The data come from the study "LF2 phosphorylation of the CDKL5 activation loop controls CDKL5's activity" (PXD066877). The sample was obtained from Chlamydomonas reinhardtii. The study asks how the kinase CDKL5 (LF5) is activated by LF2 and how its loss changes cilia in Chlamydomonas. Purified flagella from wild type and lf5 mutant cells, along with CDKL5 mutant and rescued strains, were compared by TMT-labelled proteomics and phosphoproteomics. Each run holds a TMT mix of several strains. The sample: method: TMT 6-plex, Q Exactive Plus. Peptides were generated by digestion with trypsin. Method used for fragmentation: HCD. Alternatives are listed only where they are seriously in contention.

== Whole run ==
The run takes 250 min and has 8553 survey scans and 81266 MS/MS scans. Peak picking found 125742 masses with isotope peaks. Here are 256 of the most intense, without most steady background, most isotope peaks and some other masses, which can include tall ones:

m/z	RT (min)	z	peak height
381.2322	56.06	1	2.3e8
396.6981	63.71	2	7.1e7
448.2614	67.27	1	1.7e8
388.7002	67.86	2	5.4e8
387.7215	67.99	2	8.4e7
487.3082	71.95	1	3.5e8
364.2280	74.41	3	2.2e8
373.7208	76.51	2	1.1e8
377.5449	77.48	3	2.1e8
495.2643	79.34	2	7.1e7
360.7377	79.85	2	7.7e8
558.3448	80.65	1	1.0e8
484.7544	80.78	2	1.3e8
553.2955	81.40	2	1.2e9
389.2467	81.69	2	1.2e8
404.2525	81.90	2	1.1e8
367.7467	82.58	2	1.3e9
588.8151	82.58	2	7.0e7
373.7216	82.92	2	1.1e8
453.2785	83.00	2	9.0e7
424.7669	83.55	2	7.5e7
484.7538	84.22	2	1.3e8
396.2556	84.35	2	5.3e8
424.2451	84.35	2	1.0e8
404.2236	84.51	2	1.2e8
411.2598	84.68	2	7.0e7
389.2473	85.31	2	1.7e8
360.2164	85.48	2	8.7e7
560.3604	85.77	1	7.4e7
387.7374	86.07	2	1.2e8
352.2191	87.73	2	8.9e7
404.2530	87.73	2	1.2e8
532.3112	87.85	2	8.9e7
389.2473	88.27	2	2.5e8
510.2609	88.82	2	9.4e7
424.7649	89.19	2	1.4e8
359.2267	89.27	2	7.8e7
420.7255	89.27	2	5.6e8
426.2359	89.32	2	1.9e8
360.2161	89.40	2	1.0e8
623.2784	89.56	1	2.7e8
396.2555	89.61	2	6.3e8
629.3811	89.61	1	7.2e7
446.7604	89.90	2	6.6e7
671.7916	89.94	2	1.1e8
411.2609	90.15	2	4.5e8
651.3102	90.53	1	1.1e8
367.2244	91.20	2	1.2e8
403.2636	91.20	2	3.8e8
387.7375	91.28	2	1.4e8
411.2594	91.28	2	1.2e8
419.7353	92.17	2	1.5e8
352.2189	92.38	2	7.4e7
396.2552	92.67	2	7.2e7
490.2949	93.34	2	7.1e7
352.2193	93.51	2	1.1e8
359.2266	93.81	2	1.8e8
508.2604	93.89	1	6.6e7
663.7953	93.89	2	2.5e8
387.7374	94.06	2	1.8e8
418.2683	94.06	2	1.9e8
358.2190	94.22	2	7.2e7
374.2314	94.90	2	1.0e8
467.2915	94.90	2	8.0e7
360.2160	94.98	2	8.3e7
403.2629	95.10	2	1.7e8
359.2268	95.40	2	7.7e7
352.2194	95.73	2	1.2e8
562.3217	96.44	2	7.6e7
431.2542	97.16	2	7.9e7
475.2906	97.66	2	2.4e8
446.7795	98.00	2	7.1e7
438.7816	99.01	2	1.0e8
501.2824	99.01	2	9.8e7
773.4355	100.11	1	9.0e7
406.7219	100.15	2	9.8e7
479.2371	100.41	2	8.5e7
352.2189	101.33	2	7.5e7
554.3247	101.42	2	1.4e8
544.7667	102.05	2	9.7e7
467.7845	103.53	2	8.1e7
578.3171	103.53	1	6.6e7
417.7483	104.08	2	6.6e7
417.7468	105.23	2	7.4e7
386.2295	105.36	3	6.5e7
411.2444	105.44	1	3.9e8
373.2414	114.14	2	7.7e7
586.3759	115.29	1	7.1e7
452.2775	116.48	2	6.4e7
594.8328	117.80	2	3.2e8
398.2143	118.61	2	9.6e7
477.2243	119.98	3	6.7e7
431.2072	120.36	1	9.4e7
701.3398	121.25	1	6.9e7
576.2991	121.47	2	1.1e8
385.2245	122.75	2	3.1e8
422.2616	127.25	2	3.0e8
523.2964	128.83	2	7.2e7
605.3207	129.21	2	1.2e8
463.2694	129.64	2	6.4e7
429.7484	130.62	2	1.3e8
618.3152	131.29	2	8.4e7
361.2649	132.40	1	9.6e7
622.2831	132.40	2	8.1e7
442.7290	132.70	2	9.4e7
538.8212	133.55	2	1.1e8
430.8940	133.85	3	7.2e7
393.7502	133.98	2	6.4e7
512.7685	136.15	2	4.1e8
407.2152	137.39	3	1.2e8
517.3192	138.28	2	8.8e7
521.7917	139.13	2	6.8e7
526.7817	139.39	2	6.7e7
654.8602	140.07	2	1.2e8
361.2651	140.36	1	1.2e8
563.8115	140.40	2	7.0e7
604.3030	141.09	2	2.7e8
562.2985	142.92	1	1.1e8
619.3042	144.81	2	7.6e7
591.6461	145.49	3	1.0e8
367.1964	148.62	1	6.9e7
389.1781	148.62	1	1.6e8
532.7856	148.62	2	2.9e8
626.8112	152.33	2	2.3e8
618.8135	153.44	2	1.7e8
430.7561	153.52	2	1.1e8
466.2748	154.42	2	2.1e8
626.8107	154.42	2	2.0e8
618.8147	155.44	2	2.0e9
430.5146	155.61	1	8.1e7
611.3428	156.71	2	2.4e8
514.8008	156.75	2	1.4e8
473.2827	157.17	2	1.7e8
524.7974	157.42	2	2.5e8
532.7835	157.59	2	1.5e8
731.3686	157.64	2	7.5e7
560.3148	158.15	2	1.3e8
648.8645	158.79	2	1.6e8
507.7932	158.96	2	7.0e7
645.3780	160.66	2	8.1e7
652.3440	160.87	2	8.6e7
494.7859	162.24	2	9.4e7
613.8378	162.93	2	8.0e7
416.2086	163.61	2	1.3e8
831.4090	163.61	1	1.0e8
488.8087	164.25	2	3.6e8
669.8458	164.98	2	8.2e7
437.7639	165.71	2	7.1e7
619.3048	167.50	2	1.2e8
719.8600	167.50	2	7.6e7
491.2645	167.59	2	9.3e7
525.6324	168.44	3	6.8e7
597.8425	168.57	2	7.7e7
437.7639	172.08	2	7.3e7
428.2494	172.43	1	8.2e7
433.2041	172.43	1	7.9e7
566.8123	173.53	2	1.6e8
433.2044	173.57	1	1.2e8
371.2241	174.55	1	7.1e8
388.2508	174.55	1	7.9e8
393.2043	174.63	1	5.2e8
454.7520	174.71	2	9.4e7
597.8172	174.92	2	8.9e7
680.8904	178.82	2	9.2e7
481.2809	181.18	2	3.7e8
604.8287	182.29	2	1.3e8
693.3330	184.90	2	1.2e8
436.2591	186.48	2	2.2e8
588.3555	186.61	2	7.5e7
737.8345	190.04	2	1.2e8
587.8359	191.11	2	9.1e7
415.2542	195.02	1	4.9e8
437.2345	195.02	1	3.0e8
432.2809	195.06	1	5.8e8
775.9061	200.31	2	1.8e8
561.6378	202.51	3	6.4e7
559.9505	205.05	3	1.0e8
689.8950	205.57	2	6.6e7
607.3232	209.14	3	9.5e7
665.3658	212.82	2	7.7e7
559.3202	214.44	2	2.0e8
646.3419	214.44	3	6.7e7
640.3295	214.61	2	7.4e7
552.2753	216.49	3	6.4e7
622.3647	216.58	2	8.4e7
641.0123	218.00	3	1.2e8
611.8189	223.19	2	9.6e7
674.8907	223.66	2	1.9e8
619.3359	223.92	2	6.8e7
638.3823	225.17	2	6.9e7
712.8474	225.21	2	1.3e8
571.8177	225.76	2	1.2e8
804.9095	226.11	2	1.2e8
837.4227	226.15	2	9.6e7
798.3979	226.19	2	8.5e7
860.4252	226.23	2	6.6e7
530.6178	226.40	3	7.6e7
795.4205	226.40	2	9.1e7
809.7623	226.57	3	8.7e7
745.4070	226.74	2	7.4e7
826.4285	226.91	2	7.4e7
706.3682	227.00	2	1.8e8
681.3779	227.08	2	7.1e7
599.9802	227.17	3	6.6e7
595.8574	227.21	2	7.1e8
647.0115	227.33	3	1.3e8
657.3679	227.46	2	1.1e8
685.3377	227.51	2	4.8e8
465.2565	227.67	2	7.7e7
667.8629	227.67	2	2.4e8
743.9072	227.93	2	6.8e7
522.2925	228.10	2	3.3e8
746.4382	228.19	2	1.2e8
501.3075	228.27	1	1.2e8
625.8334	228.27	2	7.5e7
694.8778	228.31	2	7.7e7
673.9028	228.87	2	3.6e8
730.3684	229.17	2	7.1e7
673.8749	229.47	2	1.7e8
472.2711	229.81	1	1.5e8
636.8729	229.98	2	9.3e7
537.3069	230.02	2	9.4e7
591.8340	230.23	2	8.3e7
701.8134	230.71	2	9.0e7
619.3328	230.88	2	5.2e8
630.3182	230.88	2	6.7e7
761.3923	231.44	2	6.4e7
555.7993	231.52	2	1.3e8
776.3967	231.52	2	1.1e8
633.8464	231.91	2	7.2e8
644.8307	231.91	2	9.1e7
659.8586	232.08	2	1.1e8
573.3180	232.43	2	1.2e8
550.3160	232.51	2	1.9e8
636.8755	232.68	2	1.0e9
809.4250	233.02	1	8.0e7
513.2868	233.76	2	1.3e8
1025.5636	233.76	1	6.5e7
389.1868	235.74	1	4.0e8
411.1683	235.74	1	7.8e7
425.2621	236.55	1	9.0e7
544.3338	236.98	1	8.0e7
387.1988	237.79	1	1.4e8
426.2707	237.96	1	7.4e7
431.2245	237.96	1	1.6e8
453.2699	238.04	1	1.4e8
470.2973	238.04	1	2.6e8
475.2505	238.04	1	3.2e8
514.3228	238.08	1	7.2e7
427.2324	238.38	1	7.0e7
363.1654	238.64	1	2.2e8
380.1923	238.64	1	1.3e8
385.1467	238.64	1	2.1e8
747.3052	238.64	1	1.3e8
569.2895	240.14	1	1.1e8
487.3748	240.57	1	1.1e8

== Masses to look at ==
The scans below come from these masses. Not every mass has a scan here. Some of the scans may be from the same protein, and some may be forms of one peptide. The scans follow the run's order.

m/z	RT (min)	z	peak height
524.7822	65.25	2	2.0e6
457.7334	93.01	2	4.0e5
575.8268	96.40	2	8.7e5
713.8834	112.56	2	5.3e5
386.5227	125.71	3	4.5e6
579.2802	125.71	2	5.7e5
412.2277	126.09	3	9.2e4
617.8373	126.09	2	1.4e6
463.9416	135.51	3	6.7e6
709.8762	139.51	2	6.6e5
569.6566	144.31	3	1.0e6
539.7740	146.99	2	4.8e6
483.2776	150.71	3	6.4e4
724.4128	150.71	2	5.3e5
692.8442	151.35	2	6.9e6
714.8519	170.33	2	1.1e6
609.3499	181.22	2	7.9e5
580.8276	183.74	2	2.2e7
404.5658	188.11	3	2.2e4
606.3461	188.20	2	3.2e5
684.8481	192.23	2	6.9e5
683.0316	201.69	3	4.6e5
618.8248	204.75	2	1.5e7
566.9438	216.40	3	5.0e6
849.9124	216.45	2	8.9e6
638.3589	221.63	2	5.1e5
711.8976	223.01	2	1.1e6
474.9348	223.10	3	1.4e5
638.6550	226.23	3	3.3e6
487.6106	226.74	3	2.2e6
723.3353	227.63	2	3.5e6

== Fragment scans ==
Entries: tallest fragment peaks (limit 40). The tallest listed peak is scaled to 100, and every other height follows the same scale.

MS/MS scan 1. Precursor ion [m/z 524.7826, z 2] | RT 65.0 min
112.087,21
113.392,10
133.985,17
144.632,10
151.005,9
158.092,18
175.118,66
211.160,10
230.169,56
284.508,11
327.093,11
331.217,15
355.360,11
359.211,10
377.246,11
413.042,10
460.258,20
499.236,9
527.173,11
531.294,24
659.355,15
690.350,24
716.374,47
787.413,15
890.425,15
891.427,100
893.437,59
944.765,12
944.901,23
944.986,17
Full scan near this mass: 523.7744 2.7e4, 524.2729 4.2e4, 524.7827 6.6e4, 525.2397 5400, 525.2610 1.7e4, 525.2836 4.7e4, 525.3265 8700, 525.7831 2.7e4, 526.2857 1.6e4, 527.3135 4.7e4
Rank 1: [TMT6plex]-ETAQGASR, almost certain, 99%
Source protein: Kinesin-like protein (FLA8, A7LGV1)
Labelled peaks:
175.12	y(1)
690.35	y(7)
359.21	b(1)
460.26	b(2)
531.29	b(3)
659.36	b(4)
716.37	b(5)
787.41	b(6)
158.09	y(1)-NH3
331.22	a(1)
112.09	R-NH3 immonium
230.17	intact tag

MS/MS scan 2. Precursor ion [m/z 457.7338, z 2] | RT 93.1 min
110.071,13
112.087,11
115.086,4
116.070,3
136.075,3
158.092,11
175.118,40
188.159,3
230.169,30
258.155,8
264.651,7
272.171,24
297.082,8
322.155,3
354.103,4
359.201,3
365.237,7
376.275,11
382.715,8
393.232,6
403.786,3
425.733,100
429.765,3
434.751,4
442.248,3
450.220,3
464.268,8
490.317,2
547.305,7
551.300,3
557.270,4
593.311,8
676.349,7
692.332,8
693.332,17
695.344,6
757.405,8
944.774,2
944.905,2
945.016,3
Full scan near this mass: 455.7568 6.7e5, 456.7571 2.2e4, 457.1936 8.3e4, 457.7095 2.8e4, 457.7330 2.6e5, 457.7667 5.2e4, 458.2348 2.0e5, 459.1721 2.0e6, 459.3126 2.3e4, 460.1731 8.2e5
Rank 1: no reliable match

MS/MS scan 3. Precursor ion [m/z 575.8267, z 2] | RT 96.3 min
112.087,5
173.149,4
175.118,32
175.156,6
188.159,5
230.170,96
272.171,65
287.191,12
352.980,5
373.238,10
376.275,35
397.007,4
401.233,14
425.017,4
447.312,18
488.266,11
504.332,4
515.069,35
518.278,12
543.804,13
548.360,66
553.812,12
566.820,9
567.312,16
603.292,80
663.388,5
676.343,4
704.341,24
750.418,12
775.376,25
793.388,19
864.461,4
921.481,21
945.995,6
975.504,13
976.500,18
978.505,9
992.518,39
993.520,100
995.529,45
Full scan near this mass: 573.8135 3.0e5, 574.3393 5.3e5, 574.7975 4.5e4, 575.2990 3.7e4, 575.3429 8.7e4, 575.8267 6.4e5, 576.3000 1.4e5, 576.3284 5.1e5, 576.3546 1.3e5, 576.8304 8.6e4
Rank 1: [TMT6plex]-GNSDTAK[TMT6plex], almost certain, 99%
Source protein: Nephrocystin 3-like N-terminal domain-containing protein (CHLRE_12g512750v5, A0A2K3D2H6)
Labelled peaks:
376.28	y(1)
447.31	y(2)
548.36	y(3)
663.39	y(4)
750.42	y(5)
864.46	y(6)
287.19	b(1)
401.23	b(2)
488.27	b(3)
603.29	b(4)
704.34	b(5)
775.38	b(6)
373.24	a(2)
676.34	a(5)
566.82	prec-H2O^2
567.31	prec-NH3^2
230.17	intact tag

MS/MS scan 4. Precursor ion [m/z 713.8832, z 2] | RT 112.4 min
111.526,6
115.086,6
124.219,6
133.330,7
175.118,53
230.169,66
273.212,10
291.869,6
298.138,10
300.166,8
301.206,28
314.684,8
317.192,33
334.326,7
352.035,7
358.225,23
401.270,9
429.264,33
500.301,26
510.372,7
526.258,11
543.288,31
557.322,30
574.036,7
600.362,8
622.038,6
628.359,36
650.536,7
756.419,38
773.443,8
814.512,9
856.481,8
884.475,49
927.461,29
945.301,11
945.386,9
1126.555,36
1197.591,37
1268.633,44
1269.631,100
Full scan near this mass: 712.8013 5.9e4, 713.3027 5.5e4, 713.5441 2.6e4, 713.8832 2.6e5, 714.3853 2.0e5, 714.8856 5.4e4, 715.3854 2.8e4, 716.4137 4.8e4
Rank 1: [TMT6plex]-AGAAGAQQPEAAR, almost certain, 99%
Source protein: RING-type domain-containing protein (CHLRE_07g350900v5, A0A2K3DLA8)
Labelled peaks:
175.12	y(1)
317.19	y(3)
543.29	y(5)
927.46	y(9)
1126.56	y(12)
301.21	b(1)
358.23	b(2)
429.26	b(3)
500.30	b(4)
557.32	b(5)
628.36	b(6)
756.42	b(7)
884.48	b(8)
300.17	y(3)-NH3
526.26	y(5)-NH3
273.21	a(1)
401.27	a(3)
600.36	a(6)
856.48	a(8)
298.14	PEA internal
230.17	intact tag

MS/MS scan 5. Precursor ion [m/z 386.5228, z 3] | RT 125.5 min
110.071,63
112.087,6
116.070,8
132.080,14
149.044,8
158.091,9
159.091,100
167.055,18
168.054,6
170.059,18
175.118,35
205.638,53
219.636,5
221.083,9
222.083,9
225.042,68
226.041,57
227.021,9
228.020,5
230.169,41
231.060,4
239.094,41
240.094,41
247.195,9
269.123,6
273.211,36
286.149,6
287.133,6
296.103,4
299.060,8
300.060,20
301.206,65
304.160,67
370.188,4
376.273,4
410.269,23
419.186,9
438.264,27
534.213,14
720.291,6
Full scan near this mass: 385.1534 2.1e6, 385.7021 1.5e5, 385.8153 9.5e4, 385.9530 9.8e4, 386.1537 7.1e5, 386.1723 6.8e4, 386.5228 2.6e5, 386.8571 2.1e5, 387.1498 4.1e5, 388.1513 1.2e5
Rank 1: [TMT6plex]-AHWDDER, almost certain, 99%
Source protein: Kinesin-like protein (FLA8, A7LGV1)
Labelled peaks:
175.12	y(1)
304.16	y(2)
419.19	y(3)
534.21	y(4)
720.29	y(5)
301.21	b(1)
438.26	b(2)
219.64	b(2)^2
370.19	b(4)^2
158.09	y(1)-NH3
286.15	y(2)-H2O
287.13	y(2)-NH3
273.21	a(1)
410.27	a(2)
231.06	DD internal
110.07	H immonium
112.09	R-NH3 immonium
159.09	W immonium
230.17	intact tag

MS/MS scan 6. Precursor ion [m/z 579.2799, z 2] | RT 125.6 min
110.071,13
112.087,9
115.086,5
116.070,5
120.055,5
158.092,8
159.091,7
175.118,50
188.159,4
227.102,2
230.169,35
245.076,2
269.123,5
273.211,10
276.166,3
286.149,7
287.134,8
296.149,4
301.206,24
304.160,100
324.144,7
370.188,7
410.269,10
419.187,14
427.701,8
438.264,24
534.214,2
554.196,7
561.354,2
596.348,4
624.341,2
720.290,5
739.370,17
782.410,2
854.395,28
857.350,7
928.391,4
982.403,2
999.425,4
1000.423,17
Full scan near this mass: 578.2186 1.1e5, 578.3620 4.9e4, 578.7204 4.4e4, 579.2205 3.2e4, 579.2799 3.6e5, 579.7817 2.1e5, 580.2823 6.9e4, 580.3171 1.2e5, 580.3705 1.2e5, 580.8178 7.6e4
Same neutral mass as scan 5, in a different charge state and at about the same time. The peaks in common include that scan's b(1), b(2), b(4)^2, y(1), y(2), y(3), y(4) and y(5).
Rank 1: [TMT6plex]-AHWDDER, almost certain, 99%
Source protein: Kinesin-like protein (FLA8, A7LGV1)
Labelled peaks:
175.12	y(1)
304.16	y(2)
419.19	y(3)
534.21	y(4)
720.29	y(5)
857.35	y(6)
301.21	b(1)
438.26	b(2)
624.34	b(3)
739.37	b(4)
370.19	b(4)^2
854.40	b(5)
427.70	b(5)^2
158.09	y(1)-NH3
286.15	y(2)-H2O
287.13	y(2)-NH3
273.21	a(1)
410.27	a(2)
596.35	a(3)
245.08	DE internal
296.15	HW-CO internal
324.14	HW internal
554.20	HWDD internal
110.07	H immonium
112.09	R-NH3 immonium
159.09	W immonium
230.17	intact tag

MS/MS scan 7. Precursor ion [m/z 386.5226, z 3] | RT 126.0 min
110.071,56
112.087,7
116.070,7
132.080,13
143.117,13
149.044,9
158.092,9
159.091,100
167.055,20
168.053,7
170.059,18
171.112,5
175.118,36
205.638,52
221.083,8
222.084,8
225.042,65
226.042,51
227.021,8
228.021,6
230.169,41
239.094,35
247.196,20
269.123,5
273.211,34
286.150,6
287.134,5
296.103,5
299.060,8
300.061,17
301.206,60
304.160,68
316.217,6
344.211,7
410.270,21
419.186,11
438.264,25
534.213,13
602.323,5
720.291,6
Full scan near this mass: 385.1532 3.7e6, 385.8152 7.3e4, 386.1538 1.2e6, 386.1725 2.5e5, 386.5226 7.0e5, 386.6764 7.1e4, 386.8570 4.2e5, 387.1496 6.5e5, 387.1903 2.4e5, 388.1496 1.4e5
Same precursor as scan 5. Shared peaks include that scan's b(1), b(2), y(1), y(2), y(3), y(4) and y(5).
Rank 1: [TMT6plex]-AHWDDER, almost certain, 99%
Source protein: Kinesin-like protein (FLA8, A7LGV1)
Labelled peaks:
175.12	y(1)
304.16	y(2)
419.19	y(3)
534.21	y(4)
720.29	y(5)
301.21	b(1)
438.26	b(2)
158.09	y(1)-NH3
286.15	y(2)-H2O
287.13	y(2)-NH3
273.21	a(1)
410.27	a(2)
110.07	H immonium
112.09	R-NH3 immonium
159.09	W immonium
230.17	intact tag

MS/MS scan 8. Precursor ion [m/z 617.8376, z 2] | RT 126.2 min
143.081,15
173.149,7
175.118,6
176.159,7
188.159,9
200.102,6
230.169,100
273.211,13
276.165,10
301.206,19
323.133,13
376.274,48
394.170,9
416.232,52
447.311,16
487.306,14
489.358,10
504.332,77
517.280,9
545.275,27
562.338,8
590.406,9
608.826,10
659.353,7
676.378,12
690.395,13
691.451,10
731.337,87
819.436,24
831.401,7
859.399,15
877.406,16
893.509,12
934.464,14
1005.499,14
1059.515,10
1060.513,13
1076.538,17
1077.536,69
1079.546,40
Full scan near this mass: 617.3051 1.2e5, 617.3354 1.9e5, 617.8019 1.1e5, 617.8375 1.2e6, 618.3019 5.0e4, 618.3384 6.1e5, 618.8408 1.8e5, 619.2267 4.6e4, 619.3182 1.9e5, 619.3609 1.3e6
Rank 1: [TMT6plex]-ADEADQK[TMT6plex], almost certain, 98%
Source protein: Kinesin-like protein (FLA8, A7LGV1)
Labelled peaks:
376.27	y(1)
504.33	y(2)
690.40	y(4)
819.44	y(5)
934.46	y(6)
301.21	b(1)
416.23	b(2)
545.28	b(3)
731.34	b(5)
859.40	b(6)
487.31	y(2)-NH3
273.21	a(1)
517.28	a(3)
831.40	a(6)
608.83	prec-H2O^2
230.17	intact tag

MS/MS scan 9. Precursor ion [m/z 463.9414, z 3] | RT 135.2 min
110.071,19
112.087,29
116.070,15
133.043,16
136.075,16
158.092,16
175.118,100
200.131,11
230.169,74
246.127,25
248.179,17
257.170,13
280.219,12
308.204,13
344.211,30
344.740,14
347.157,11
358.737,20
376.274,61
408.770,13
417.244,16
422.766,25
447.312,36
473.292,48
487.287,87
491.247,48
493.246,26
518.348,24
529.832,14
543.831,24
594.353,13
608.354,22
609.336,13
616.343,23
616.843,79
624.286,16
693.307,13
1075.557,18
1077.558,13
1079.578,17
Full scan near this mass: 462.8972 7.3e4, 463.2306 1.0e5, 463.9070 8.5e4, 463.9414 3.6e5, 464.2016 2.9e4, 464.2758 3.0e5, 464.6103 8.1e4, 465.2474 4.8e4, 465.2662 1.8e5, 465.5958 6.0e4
Rank 1: [TMT6plex]-K[TMT6plex]EQELER, about even, 55% or [TMT6plex]-K[TMT6plex]EQEIER, less likely, 35%
Leucine and isoleucine cannot be told apart here.
Source protein: Kinesin-like protein (FLA8, A7LGV1)
Labelled peaks for the leading candidate:
175.12	y(1)
417.24	y(3)
358.74	b(2)^2
422.77	b(3)^2
487.29	b(4)^2
543.83	b(5)^2
608.35	b(6)^2
158.09	y(1)-NH3
112.09	R-NH3 immonium
230.17	intact tag

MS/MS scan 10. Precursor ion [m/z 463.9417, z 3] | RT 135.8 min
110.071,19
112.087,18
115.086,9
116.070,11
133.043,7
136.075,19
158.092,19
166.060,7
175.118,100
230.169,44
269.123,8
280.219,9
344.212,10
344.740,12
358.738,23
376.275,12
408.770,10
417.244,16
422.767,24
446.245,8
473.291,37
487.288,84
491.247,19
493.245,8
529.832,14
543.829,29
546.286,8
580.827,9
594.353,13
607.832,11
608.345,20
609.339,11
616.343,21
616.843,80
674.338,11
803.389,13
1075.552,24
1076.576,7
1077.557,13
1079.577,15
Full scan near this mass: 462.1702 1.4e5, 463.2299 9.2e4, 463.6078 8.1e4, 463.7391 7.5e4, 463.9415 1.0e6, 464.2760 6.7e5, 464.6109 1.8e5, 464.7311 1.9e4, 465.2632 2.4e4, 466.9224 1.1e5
Rank 1: [TMT6plex]-K[TMT6plex]EQELER, about even, 60% or [TMT6plex]-K[TMT6plex]EQEIER, about even, 40%
Leucine and isoleucine cannot be told apart here.
Source protein: Kinesin-like protein (FLA8, A7LGV1)
Labelled peaks for the leading candidate:
175.12	y(1)
417.24	y(3)
546.29	y(4)
674.34	y(5)
803.39	y(6)
358.74	b(2)^2
422.77	b(3)^2
487.29	b(4)^2
543.83	b(5)^2
608.35	b(6)^2
158.09	y(1)-NH3
112.09	R-NH3 immonium
230.17	intact tag

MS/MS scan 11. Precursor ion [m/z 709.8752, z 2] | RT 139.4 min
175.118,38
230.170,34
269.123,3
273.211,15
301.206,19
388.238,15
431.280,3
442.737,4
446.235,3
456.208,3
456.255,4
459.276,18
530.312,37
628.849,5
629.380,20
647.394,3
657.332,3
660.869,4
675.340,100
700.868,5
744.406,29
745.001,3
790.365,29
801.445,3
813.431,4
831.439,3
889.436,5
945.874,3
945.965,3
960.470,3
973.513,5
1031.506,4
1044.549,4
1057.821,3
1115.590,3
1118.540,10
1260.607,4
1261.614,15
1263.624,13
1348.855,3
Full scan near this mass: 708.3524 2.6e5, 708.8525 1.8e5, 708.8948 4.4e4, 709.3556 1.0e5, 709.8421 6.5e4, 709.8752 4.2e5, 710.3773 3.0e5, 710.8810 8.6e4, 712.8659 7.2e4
Rank 1: [TMT6plex]-ASAAVN[Deamidated]SAAAAER, almost certain, 99%
Source protein: Uncharacterized protein (CHLRE_12g534050v5, A0A2K3D506)
Labelled peaks:
175.12	y(1)
446.24	y(4)
675.34	y(7)
790.37	y(8)
889.44	y(9)
960.47	y(10)
1031.51	y(11)
1118.54	y(12)
301.21	b(1)
388.24	b(2)
459.28	b(3)
530.31	b(4)
629.38	b(5)
744.41	b(6)
831.44	b(7)
973.51	b(9)
1044.55	b(10)
1115.59	b(11)
657.33	y(7)-H2O
813.43	b(7)-H2O
273.21	a(1)
431.28	a(3)
700.87	prec-H2O^2
230.17	intact tag

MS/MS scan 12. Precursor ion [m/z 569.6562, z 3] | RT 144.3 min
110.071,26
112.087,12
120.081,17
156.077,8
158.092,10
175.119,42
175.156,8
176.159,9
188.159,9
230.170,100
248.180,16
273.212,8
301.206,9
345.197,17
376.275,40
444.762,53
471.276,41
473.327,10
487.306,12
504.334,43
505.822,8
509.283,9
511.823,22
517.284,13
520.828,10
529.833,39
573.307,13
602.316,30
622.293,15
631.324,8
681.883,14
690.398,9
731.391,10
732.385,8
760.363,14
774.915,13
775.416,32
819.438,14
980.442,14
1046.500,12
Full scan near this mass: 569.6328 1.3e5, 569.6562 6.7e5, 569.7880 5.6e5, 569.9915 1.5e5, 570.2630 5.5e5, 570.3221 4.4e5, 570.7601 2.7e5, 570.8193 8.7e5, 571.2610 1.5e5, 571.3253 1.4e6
Against scan 8, this peptide measures about 472.29 Da heavier. Shared peaks include scan 8's y(1), y(2), y(4) and y(5).
Rank 1: [TMT6plex]-DK[TMT6plex]ADEADQK[TMT6plex], almost certain, 99%
Source protein: Kinesin-like protein (FLA8, A7LGV1)
Labelled peaks:
376.28	y(1)
504.33	y(2)
690.40	y(4)
819.44	y(5)
681.88	y(8)^2
345.20	b(1)
444.76	b(4)^2
509.28	b(5)^2
602.32	b(7)^2
487.31	y(2)-NH3
230.17	intact tag
Further peaks fit a co-eluting peptide: [TMT6plex]-TADNEFGR (2+, m/z 569.79): y(1) 175.12, b(3) 517.28, y(5) 622.29, b(4) 631.32, b(5) 760.36

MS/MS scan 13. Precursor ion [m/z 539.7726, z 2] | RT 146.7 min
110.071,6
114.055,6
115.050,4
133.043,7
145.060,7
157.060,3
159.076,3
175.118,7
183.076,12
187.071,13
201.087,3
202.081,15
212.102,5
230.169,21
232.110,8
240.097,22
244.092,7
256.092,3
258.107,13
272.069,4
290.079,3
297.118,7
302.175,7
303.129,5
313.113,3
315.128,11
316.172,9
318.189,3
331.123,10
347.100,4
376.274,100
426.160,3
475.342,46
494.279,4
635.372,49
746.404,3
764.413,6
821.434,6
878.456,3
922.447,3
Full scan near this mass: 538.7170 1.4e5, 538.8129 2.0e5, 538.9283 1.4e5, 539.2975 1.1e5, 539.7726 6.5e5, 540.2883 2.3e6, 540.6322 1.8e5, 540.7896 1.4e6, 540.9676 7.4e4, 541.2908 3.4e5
Rank 1: [Acetyl]-ASGGEC[Carbamidomethyl]VK[TMT6plex], almost certain, 99%
Source protein: Kinesin-like protein (FLA8, A7LGV1)
Labelled peaks:
376.27	y(1)
475.34	y(2)
635.37	y(3)
764.41	y(4)
821.43	y(5)
878.46	y(6)
114.06	b(1)
201.09	b(2)
258.11	b(3)
315.13	b(4)
746.40	y(4)-H2O
183.08	b(2)-H2O
240.10	b(3)-H2O
297.12	b(4)-H2O
426.16	b(5)-H2O
115.05	GG internal
145.06	SG internal
159.08	GE-CO internal
187.07	GE internal
202.08	SGG internal
244.09	GGE internal
272.07	EC[Carbamidomethyl]-H2O internal
290.08	EC[Carbamidomethyl] internal
331.12	SGGE internal
347.10	GEC[Carbamidomethyl] internal
133.04	C(cam) immonium
230.17	intact tag

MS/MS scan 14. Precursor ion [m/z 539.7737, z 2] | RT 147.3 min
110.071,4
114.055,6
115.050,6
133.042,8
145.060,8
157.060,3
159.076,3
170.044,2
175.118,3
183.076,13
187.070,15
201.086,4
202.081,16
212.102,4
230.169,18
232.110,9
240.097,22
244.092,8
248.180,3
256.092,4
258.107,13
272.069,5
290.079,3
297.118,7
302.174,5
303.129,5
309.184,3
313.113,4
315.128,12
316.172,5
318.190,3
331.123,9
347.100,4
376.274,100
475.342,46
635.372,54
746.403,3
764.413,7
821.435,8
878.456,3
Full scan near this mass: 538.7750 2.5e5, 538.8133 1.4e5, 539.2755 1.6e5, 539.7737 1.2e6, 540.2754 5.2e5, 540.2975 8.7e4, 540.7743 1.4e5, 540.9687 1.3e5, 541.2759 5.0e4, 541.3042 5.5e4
The same precursor as scan 13. Shared peaks include that scan's b(3), b(4), y(1), y(2), y(3), y(4), y(5) and y(6).
Rank 1: [Acetyl]-ASGGEC[Carbamidomethyl]VK[TMT6plex], almost certain, 99%
Source protein: Kinesin-like protein (FLA8, A7LGV1)
Labelled peaks:
376.27	y(1)
475.34	y(2)
635.37	y(3)
764.41	y(4)
821.44	y(5)
878.46	y(6)
114.06	b(1)
201.09	b(2)
258.11	b(3)
315.13	b(4)
746.40	y(4)-H2O
183.08	b(2)-H2O
240.10	b(3)-H2O
297.12	b(4)-H2O
115.05	GG internal
145.06	SG internal
159.08	GE-CO internal
187.07	GE internal
202.08	SGG internal
244.09	GGE internal
272.07	EC[Carbamidomethyl]-H2O internal
290.08	EC[Carbamidomethyl] internal
331.12	SGGE internal
347.10	GEC[Carbamidomethyl] internal
133.04	C(cam) immonium
230.17	intact tag

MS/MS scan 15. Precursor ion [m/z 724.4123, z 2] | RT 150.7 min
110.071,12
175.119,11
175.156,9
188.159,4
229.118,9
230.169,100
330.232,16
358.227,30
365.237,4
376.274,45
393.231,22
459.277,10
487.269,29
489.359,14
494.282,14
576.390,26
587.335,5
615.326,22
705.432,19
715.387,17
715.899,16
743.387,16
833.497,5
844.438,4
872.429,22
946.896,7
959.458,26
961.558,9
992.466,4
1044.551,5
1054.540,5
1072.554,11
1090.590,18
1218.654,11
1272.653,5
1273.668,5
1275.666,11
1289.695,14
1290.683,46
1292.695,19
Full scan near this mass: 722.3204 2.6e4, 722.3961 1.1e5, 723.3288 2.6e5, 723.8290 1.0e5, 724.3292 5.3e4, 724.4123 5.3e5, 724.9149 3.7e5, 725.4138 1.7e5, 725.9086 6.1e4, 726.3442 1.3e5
Rank 1: [TMT6plex]-QEQQESIK[TMT6plex], almost certain, 99%
Source protein: Nephrocystin 3-like N-terminal domain-containing protein (CHLRE_12g512750v5, A0A2K3D2H6)
Labelled peaks:
376.27	y(1)
489.36	y(2)
576.39	y(3)
705.43	y(4)
833.50	y(5)
961.56	y(6)
1090.59	y(7)
358.23	b(1)
487.27	b(2)
615.33	b(3)
743.39	b(4)
872.43	b(5)
959.46	b(6)
1072.55	b(7)
1054.54	b(7)-H2O
330.23	a(1)
459.28	a(2)
587.34	a(3)
715.39	a(4)
844.44	a(5)
1044.55	a(7)
715.90	prec-NH3^2
230.17	intact tag

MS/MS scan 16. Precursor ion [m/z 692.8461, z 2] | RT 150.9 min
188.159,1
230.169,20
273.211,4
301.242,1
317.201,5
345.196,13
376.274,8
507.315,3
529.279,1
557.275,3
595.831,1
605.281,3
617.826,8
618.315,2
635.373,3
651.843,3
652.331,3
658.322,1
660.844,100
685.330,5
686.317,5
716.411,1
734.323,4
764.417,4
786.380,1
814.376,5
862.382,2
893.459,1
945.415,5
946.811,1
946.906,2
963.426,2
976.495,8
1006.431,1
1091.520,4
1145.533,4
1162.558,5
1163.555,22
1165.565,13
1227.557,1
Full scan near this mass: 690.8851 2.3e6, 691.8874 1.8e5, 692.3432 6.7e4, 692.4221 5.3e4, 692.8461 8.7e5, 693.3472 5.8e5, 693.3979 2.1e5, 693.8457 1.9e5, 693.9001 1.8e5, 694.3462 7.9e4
Rank 1: [TMT6plex]-DM[Oxidation]EEQMK[TMT6plex], highly likely, 85%
Source protein: Kinesin-like protein (FLA8, A7LGV1)
Labelled peaks:
376.27	y(1)
507.32	y(2)
635.37	y(3)
764.42	y(4)
893.46	y(5)
345.20	b(1)
976.50	y(6)-CH4SO
557.28	b(3)-CH4SO
686.32	b(4)-CH4SO
814.38	b(5)-CH4SO
945.42	b(6)-CH4SO
317.20	a(1)
660.84	prec-CH4SO^2
230.17	intact tag

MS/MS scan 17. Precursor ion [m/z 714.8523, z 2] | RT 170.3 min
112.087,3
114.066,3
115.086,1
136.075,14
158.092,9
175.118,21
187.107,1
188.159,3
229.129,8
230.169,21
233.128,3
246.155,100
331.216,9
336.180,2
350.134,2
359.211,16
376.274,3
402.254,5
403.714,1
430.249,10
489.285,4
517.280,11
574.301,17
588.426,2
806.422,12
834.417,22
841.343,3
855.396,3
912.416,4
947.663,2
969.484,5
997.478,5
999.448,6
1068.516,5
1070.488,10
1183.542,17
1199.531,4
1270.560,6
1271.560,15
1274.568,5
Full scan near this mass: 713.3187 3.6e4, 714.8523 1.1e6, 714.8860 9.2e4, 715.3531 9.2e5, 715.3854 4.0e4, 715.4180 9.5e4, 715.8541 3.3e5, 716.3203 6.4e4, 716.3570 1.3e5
Rank 1: [TMT6plex]-EASGPYYADAR, almost certain, 99%
Source protein: Nephrocystin 3-like N-terminal domain-containing protein (CHLRE_12g512750v5, A0A2K3D2H6)
Labelled peaks:
175.12	y(1)
246.16	y(2)
855.40	y(7)
912.42	y(8)
999.45	y(9)
1070.49	y(10)
359.21	b(1)
430.25	b(2)
517.28	b(3)
574.30	b(4)
834.42	b(6)
997.48	b(7)
1068.52	b(8)
1183.54	b(9)
158.09	y(1)-NH3
229.13	y(2)-NH3
331.22	a(1)
402.25	a(2)
489.29	a(3)
806.42	a(6)
969.48	a(7)
350.13	YAD internal
112.09	R-NH3 immonium
136.08	Y immonium
230.17	intact tag

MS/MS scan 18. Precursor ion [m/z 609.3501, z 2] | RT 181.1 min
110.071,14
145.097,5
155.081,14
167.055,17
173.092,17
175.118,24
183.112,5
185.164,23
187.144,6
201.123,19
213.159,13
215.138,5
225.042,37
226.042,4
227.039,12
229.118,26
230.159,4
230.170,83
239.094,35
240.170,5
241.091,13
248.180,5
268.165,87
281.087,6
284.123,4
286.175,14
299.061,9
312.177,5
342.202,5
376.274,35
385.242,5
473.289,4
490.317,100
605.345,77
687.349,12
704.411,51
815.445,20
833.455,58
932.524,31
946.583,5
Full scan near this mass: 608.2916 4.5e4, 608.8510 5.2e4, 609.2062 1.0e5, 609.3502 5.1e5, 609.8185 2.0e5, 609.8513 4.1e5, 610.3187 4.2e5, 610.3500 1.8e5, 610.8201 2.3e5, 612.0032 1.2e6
Rank 1: ATIVEVDNK[TMT6plex], almost certain, 99%
Source protein: Kinesin-like protein (FLA8, A7LGV1)
Labelled peaks:
376.27	y(1)
490.32	y(2)
605.35	y(3)
704.41	y(4)
833.46	y(5)
932.52	y(6)
173.09	b(2)
286.18	b(3)
385.24	b(4)
473.29	y(2)-NH3
815.45	y(5)-H2O
155.08	b(2)-H2O
268.17	b(3)-H2O
145.10	a(2)
185.16	IV-CO internal
187.14	TI-CO internal
201.12	VE-CO internal
213.16	IV internal
215.14	TI internal
229.12	VE internal
342.20	IVE internal
230.17	intact tag

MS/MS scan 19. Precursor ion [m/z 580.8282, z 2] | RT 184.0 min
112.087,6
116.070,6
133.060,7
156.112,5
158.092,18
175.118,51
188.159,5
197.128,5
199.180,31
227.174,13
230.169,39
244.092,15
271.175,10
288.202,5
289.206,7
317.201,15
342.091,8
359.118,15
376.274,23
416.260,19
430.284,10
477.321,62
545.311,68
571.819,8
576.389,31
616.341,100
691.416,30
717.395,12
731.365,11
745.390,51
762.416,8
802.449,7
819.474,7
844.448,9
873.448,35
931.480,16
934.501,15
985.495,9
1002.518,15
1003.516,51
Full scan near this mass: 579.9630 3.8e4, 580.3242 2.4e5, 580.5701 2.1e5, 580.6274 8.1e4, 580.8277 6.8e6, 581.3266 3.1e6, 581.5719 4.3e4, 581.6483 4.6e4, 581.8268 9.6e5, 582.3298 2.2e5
Rank 1: [TMT6plex]-SLDAEQIR, almost certain, 99%
Source protein: Kinesin-like protein (FLA8, A7LGV1)
Labelled peaks:
175.12	y(1)
288.20	y(2)
416.26	y(3)
731.37	y(6)
844.45	y(7)
317.20	b(1)
430.28	b(2)
545.31	b(3)
745.39	b(5)
873.45	b(6)
158.09	y(1)-NH3
271.18	y(2)-NH3
289.21	a(1)
717.40	a(5)
571.82	prec-H2O^2
112.09	R-NH3 immonium
230.17	intact tag

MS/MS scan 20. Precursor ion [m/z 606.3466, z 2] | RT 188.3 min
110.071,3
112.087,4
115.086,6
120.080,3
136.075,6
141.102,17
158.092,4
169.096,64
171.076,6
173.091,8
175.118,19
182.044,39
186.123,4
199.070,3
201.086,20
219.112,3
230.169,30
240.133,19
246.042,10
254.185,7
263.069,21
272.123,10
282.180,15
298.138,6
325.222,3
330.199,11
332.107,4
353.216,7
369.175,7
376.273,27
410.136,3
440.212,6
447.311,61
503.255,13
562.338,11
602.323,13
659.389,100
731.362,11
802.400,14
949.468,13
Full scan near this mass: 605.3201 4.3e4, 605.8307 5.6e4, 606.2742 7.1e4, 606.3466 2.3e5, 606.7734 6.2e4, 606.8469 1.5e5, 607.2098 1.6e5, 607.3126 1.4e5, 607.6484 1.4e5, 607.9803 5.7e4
Rank 1: AEAPAIPDAK[TMT6plex], almost certain, 99%
Source protein: Uncharacterized protein (CHLRE_12g534050v5, A0A2K3D506)
Labelled peaks:
376.27	y(1)
447.31	y(2)
562.34	y(3)
659.39	y(4)
201.09	b(2)
272.12	b(3)
369.18	b(4)
440.21	b(5)
173.09	a(2)
240.13	APA internal
282.18	PAI internal
298.14	EAP internal
353.22	APAI internal
230.17	intact tag

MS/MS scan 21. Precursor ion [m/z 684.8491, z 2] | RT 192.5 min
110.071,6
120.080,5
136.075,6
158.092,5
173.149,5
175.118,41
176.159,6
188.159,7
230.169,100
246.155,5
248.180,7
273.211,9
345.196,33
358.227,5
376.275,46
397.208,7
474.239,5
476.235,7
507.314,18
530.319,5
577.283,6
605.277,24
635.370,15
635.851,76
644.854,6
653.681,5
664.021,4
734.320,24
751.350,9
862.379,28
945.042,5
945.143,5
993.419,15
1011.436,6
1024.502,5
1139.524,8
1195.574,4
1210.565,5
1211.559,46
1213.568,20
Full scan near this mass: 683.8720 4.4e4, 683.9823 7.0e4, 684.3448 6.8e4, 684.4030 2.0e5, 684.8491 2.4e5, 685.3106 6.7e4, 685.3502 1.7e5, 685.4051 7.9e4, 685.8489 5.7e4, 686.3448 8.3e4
Relative to scan 16, the neutral mass is about 15.99 Da lighter. Shared peaks include scan 16's b(1), y(1), y(2) and y(3).
Rank 1: [TMT6plex]-DMEEQMK[TMT6plex], almost certain, 99%
Source protein: Kinesin-like protein (FLA8, A7LGV1)
Labelled peaks:
376.28	y(1)
507.31	y(2)
635.37	y(3)
1024.50	y(6)
345.20	b(1)
476.24	b(2)
605.28	b(3)
734.32	b(4)
862.38	b(5)
993.42	b(6)
577.28	a(3)
230.17	intact tag

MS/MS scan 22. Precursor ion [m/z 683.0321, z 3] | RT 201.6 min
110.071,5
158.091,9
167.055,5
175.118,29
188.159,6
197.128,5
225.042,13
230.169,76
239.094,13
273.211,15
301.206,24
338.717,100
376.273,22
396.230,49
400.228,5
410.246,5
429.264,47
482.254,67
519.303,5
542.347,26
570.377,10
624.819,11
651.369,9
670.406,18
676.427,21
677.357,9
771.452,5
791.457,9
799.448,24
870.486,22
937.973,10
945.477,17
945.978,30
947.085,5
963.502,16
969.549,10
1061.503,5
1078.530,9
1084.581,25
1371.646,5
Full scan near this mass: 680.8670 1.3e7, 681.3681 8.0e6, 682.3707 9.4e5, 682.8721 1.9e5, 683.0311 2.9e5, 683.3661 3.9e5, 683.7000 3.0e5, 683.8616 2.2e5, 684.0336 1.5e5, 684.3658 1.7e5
Rank 1: [TMT6plex]-AQLQEAVDGDDGSK[TMT6plex]R, almost certain, 99%
Source protein: Uncharacterized protein (CHLRE_12g534050v5, A0A2K3D506)
Labelled peaks:
175.12	y(1)
676.43	y(4)
338.72	y(4)^2
791.46	y(5)
396.23	y(5)^2
963.50	y(7)
482.25	y(7)^2
1078.53	y(8)
624.82	y(10)^2
301.21	b(1)
429.26	b(2)
542.35	b(3)
670.41	b(4)
799.45	b(5)
870.49	b(6)
969.55	b(7)
1084.58	b(8)
1371.65	b(11)
158.09	y(1)-NH3
1061.50	y(8)-NH3
273.21	a(1)
771.45	a(5)
677.36	prec-NH3^3
230.17	intact tag

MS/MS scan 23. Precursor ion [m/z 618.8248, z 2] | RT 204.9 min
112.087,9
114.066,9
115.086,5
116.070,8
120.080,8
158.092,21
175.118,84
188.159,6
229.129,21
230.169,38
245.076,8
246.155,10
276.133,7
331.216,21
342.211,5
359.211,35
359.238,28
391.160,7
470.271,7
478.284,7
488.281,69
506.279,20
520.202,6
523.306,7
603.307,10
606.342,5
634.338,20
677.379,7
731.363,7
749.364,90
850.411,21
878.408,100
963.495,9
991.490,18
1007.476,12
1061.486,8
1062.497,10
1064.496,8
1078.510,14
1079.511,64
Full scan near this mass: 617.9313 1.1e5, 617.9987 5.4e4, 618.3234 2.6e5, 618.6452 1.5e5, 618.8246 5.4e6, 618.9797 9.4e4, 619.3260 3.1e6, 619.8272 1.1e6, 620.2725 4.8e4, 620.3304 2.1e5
Rank 1: [TMT6plex]-EFQDEIAR, almost certain, 99%
Source protein: Kinesin-like protein (FLA8, A7LGV1)
Labelled peaks:
175.12	y(1)
246.16	y(2)
359.24	y(3)
488.28	y(4)
603.31	y(5)
731.36	y(6)
359.21	b(1)
506.28	b(2)
634.34	b(3)
749.36	b(4)
878.41	b(5)
991.49	b(6)
158.09	y(1)-NH3
229.13	y(2)-NH3
342.21	y(3)-NH3
470.27	y(4)-H2O
331.22	a(1)
478.28	a(2)
606.34	a(3)
850.41	a(5)
963.50	a(6)
245.08	DE internal
276.13	FQ internal
391.16	FQD internal
520.20	FQDE internal
112.09	R-NH3 immonium
120.08	F immonium
230.17	intact tag

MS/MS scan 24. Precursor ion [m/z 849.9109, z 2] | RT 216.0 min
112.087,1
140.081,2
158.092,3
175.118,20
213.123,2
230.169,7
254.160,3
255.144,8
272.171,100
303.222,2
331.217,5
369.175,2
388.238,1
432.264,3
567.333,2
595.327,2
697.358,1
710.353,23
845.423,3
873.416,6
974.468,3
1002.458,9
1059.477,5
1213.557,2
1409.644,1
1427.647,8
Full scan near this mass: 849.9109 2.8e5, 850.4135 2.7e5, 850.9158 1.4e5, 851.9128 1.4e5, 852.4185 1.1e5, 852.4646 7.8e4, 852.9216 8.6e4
Rank 1: [TMT6plex]-TTYDYEGPGVDPR, almost certain, 99%
Source protein: Kinesin-like protein (FLA8, A7LGV1)
Labelled peaks:
175.12	y(1)
272.17	y(2)
697.36	y(7)
331.22	b(1)
432.26	b(2)
595.33	b(3)
710.35	b(4)
873.42	b(5)
1002.46	b(6)
1059.48	b(7)
1213.56	b(9)
1427.65	b(11)
158.09	y(1)-NH3
254.16	y(2)-H2O
255.14	y(2)-NH3
1409.64	b(11)-H2O
303.22	a(1)
567.33	a(3)
845.42	a(5)
974.47	a(6)
369.18	PGVD internal
112.09	R-NH3 immonium
230.17	intact tag

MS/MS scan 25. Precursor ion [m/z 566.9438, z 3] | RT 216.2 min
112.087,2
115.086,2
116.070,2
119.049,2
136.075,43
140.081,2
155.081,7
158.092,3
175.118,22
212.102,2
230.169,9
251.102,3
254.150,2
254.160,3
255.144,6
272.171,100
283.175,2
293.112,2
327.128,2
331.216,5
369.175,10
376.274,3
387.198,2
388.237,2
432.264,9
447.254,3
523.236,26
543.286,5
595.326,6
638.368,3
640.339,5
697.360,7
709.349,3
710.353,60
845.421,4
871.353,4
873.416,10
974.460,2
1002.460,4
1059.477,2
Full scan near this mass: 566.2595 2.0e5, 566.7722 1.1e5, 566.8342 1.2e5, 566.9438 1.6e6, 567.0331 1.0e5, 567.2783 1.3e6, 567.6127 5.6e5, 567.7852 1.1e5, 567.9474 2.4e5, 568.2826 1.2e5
The same neutral mass as scan 24, at another charge and at about the same time. The peaks in common include that scan's b(3), b(4), b(5), b(6), b(7), y(1), y(2) and y(7).
Rank 1: [TMT6plex]-TTYDYEGPGVDPR, almost certain, 99%
Source protein: Kinesin-like protein (FLA8, A7LGV1)
Labelled peaks:
175.12	y(1)
272.17	y(2)
387.20	y(3)
543.29	y(5)
640.34	y(6)
697.36	y(7)
331.22	b(1)
432.26	b(2)
595.33	b(3)
710.35	b(4)
873.42	b(5)
1002.46	b(6)
1059.48	b(7)
158.09	y(1)-NH3
254.16	y(2)-H2O
255.14	y(2)-NH3
845.42	a(5)
974.46	a(6)
155.08	GP internal
212.10	GPG internal
254.15	PGV internal
293.11	YE internal
369.18	PGVD internal
112.09	R-NH3 immonium
136.08	Y immonium
230.17	intact tag

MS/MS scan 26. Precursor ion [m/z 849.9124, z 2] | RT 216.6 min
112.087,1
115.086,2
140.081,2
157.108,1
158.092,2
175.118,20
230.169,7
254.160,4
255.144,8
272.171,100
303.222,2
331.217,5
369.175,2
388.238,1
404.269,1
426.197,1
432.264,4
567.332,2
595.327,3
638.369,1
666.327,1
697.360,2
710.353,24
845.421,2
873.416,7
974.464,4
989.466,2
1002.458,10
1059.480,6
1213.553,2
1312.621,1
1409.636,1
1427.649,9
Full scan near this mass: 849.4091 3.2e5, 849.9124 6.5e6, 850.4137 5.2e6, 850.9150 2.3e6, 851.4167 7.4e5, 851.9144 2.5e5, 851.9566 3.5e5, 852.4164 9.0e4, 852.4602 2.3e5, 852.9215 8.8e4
Same neutral mass as scan 25, in a different charge state and at about the same time. Recurring here: scan 25's b(3), b(4), b(5), b(6), b(7), y(1), y(2) and y(7).
Rank 1: [TMT6plex]-TTYDYEGPGVDPR, almost certain, 99%
Source protein: Kinesin-like protein (FLA8, A7LGV1)
Labelled peaks:
175.12	y(1)
272.17	y(2)
697.36	y(7)
989.47	y(9)
331.22	b(1)
432.26	b(2)
595.33	b(3)
710.35	b(4)
873.42	b(5)
1002.46	b(6)
1059.48	b(7)
1213.55	b(9)
1312.62	b(10)
1427.65	b(11)
157.11	y(1)-H2O
158.09	y(1)-NH3
254.16	y(2)-H2O
255.14	y(2)-NH3
1409.64	b(11)-H2O
303.22	a(1)
404.27	a(2)
567.33	a(3)
845.42	a(5)
974.46	a(6)
369.18	PGVD internal
112.09	R-NH3 immonium
230.17	intact tag

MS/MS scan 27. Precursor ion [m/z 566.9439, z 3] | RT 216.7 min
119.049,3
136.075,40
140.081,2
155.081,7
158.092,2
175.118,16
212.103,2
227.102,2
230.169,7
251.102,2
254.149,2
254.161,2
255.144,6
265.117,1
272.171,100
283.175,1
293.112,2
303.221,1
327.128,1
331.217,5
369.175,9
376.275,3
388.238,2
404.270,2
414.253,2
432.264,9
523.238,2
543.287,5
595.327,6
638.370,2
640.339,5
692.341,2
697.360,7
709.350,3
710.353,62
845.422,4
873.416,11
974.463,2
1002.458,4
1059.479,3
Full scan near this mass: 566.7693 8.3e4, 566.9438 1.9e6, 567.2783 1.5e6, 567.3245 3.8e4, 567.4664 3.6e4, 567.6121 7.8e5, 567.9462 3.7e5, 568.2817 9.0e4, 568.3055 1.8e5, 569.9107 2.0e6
Same precursor as scan 25. The peaks in common include scan 25's b(5), b(6), b(7), y(1), y(2), y(5), y(6) and y(7).
Rank 1: [TMT6plex]-TTYDYEGPGVDPR, almost certain, 99%
Source protein: Kinesin-like protein (FLA8, A7LGV1)
Labelled peaks:
175.12	y(1)
272.17	y(2)
543.29	y(5)
640.34	y(6)
697.36	y(7)
331.22	b(1)
432.26	b(2)
595.33	b(3)
710.35	b(4)
873.42	b(5)
1002.46	b(6)
1059.48	b(7)
158.09	y(1)-NH3
254.16	y(2)-H2O
255.14	y(2)-NH3
414.25	b(2)-H2O
692.34	b(4)-H2O
303.22	a(1)
404.27	a(2)
845.42	a(5)
974.46	a(6)
155.08	GP internal
212.10	GPG internal
254.15	PGV internal
265.12	TY internal
293.11	YE internal
369.18	PGVD internal
136.08	Y immonium
230.17	intact tag

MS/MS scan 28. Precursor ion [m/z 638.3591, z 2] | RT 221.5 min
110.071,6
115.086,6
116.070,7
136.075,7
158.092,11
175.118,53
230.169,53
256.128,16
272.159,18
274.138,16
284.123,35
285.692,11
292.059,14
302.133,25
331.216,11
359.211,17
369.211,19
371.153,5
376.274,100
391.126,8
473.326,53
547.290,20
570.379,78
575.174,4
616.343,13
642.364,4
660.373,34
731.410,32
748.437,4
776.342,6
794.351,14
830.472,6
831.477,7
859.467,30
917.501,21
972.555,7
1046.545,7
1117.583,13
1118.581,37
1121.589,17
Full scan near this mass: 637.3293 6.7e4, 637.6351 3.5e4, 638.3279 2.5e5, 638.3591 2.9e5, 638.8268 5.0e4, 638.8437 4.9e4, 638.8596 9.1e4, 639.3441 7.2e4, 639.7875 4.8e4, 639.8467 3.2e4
Rank 1: [TMT6plex]-ESTLAQLER, almost certain, 99%
Source protein: Nephrocystin 3-like N-terminal domain-containing protein (CHLRE_12g512750v5, A0A2K3D2H6)
Labelled peaks:
175.12	y(1)
616.34	y(5)
830.47	y(7)
917.50	y(8)
359.21	b(1)
547.29	b(3)
660.37	b(4)
731.41	b(5)
859.47	b(6)
972.56	b(7)
158.09	y(1)-NH3
642.36	b(4)-H2O
331.22	a(1)
831.48	a(6)
230.17	intact tag

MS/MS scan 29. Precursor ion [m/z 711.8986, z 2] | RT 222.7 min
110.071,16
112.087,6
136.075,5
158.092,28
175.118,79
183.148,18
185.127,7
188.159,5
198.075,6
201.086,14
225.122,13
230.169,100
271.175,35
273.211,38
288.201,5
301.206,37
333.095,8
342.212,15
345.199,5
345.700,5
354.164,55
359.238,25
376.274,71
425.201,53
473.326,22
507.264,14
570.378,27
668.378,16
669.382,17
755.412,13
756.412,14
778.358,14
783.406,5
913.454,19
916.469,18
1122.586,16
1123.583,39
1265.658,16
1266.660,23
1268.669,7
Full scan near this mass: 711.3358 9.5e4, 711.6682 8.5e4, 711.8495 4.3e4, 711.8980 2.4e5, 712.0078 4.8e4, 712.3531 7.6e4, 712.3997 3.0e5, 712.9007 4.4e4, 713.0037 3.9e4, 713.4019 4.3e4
Rank 1: [TMT6plex]-APIEDYEK[TMT6plex], highly likely, 95%
Source protein: Uncharacterized protein (CHLRE_12g534050v5, A0A2K3D506)
Labelled peaks:
376.27	y(1)
668.38	y(3)
783.41	y(4)
1122.59	y(7)
301.21	b(1)
755.41	b(5)
273.21	a(1)
136.08	Y immonium
230.17	intact tag

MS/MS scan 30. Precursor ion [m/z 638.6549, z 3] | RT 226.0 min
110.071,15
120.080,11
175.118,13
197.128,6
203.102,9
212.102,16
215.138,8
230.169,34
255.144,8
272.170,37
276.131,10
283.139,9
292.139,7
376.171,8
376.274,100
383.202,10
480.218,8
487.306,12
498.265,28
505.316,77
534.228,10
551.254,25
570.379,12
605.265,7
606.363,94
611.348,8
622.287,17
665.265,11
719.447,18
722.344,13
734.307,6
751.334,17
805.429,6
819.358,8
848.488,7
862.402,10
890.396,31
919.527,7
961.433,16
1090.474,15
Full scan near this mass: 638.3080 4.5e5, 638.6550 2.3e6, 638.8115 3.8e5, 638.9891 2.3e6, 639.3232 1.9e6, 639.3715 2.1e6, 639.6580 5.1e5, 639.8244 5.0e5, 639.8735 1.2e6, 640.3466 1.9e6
Rank 1: no reliable match

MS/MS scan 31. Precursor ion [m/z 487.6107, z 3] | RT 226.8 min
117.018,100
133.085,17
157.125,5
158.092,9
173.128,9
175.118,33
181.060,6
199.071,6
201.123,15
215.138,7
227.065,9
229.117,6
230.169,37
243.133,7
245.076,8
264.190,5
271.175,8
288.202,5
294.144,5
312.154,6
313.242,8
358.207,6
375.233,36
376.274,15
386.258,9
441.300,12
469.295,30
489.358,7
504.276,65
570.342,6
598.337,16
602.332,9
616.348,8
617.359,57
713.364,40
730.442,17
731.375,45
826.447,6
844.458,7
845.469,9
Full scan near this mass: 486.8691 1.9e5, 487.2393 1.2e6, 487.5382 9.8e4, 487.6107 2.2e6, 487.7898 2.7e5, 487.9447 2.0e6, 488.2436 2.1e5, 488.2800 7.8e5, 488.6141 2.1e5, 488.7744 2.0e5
Rank 1: EK[TMT6plex]EDLLESIR, almost certain, 99%
Source protein: Kinesin-like protein (FLA8, A7LGV1)
Labelled peaks:
175.12	y(1)
288.20	y(2)
375.23	y(3)
504.28	y(4)
617.36	y(5)
730.44	y(6)
845.47	y(7)
616.35	b(3)
731.38	b(4)
844.46	b(5)
158.09	y(1)-NH3
271.18	y(2)-NH3
358.21	y(3)-NH3
469.30	b(2)-H2O
598.34	b(3)-H2O
713.36	b(4)-H2O
826.45	b(5)-H2O
173.13	SI-CO internal
201.12	SI internal
215.14	LE-CO internal
227.07	ED-H2O internal
229.12	DL internal
243.13	LE internal
245.08	ED internal
602.33	K[TMT6plex]ED internal
230.17	intact tag

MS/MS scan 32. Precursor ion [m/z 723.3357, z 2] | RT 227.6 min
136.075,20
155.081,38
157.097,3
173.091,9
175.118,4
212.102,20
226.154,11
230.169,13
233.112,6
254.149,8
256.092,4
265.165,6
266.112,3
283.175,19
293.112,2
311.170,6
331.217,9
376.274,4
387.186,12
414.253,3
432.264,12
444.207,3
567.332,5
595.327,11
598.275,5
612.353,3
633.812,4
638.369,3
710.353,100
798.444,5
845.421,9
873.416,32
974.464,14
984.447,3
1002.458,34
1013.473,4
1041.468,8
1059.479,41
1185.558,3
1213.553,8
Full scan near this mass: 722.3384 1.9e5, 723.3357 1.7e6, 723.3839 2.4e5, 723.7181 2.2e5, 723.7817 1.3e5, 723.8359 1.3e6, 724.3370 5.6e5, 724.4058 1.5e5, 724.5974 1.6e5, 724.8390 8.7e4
Relative to scan 24, this peptide measures about 253.15 Da lighter. Recurring here: scan 24's b(1), b(2), b(3), b(4), b(5), b(6), b(7) and b(9). Moved by the same mass: that scan's y(7) to 444.21 (y(5) here).
Rank 1: [TMT6plex]-TTYDYEGPGVD, almost certain, 99%
Source protein: Kinesin-like protein (FLA8, A7LGV1)
Labelled peaks:
233.11	y(2)
387.19	y(4)
444.21	y(5)
331.22	b(1)
432.26	b(2)
595.33	b(3)
710.35	b(4)
873.42	b(5)
1002.46	b(6)
1059.48	b(7)
1213.55	b(9)
414.25	b(2)-H2O
984.45	b(6)-H2O
1041.47	b(7)-H2O
567.33	a(3)
845.42	a(5)
974.46	a(6)
1185.56	a(9)
155.08	GP internal
157.10	GV internal
212.10	GPG internal
254.15	PGV internal
293.11	YE internal
311.17	GPGV internal
136.08	Y immonium
230.17	intact tag

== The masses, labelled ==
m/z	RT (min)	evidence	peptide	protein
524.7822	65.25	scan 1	[TMT6plex]-ETAQGASR	FLA8
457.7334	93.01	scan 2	unknown	-
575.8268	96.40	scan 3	[TMT6plex]-GNSDTAK[TMT6plex]	Nephrocystin 3-like N-terminal domain-containing protein (A0A2K3D2H6)
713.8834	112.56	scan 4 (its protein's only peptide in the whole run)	[TMT6plex]-AGAAGAQQPEAAR	RING-type domain-containing protein (A0A2K3DLA8) (rests on one peptide)
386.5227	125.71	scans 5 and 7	[TMT6plex]-AHWDDER	FLA8
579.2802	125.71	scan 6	[TMT6plex]-AHWDDER	FLA8
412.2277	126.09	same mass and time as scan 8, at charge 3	[TMT6plex]-ADEADQK[TMT6plex]	FLA8
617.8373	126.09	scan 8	[TMT6plex]-ADEADQK[TMT6plex]	FLA8
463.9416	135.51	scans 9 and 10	[TMT6plex]-K[TMT6plex]EQELER (I or L uncertain)	FLA8
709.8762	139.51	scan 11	[TMT6plex]-ASAAVN[Deamidated]SAAAAER	Uncharacterized protein (A0A2K3D506)
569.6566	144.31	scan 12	[TMT6plex]-DK[TMT6plex]ADEADQK[TMT6plex]	FLA8
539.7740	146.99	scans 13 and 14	[Acetyl]-ASGGEC[Carbamidomethyl]VK[TMT6plex]	FLA8
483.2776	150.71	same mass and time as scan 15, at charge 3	[TMT6plex]-QEQQESIK[TMT6plex]	Nephrocystin 3-like N-terminal domain-containing protein (A0A2K3D2H6)
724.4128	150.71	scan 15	[TMT6plex]-QEQQESIK[TMT6plex]	Nephrocystin 3-like N-terminal domain-containing protein (A0A2K3D2H6)
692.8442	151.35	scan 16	[TMT6plex]-DM[Oxidation]EEQMK[TMT6plex]	FLA8
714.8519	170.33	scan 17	[TMT6plex]-EASGPYYADAR	Nephrocystin 3-like N-terminal domain-containing protein (A0A2K3D2H6)
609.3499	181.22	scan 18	ATIVEVDNK[TMT6plex]	FLA8
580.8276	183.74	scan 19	[TMT6plex]-SLDAEQIR	FLA8
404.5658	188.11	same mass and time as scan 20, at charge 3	AEAPAIPDAK[TMT6plex]	Uncharacterized protein (A0A2K3D506)
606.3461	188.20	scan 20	AEAPAIPDAK[TMT6plex]	Uncharacterized protein (A0A2K3D506)
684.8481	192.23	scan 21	[TMT6plex]-DMEEQMK[TMT6plex]	FLA8
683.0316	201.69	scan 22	[TMT6plex]-AQLQEAVDGDDGSK[TMT6plex]R	Uncharacterized protein (A0A2K3D506)
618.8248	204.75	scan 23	[TMT6plex]-EFQDEIAR	FLA8
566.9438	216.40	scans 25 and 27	[TMT6plex]-TTYDYEGPGVDPR	FLA8
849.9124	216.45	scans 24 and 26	[TMT6plex]-TTYDYEGPGVDPR	FLA8
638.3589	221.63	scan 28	[TMT6plex]-ESTLAQLER	Nephrocystin 3-like N-terminal domain-containing protein (A0A2K3D2H6)
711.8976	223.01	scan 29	[TMT6plex]-APIEDYEK[TMT6plex]	Uncharacterized protein (A0A2K3D506)
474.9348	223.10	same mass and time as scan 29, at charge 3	[TMT6plex]-APIEDYEK[TMT6plex]	Uncharacterized protein (A0A2K3D506)
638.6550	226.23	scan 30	unknown	-
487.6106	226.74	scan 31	EK[TMT6plex]EDLLESIR	FLA8
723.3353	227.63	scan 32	[TMT6plex]-TTYDYEGPGVD	FLA8

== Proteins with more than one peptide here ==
- Scans 1, 5, 6, 7, 8, 9, 10, 12, 13, 14, 16, 18, 19, 21, 23, 24, 25, 26, 27, 31 and 32: 13 peptides of Kinesin-like protein (FLA8, A7LGV1). These scans cover residues 2-9, 27-35, 353-360, 407-413, 476-483, 523-529, 557-565, 593-602, 631-637, 652-659 and 704-716 of its 768 residues.
- Scans 3, 15, 17 and 28: 4 peptides of Nephrocystin 3-like N-terminal domain-containing protein (CHLRE_12g512750v5, A0A2K3D2H6). These scans cover residues 773-779, 1014-1022, 1084-1091 and 1149-1159 of its 2079 residues.
- Scans 11, 20, 22 and 29: 4 peptides of Uncharacterized protein (CHLRE_12g534050v5, A0A2K3D506). These scans cover residues 8-30, 195-209 and 432-439 of its 618 residues.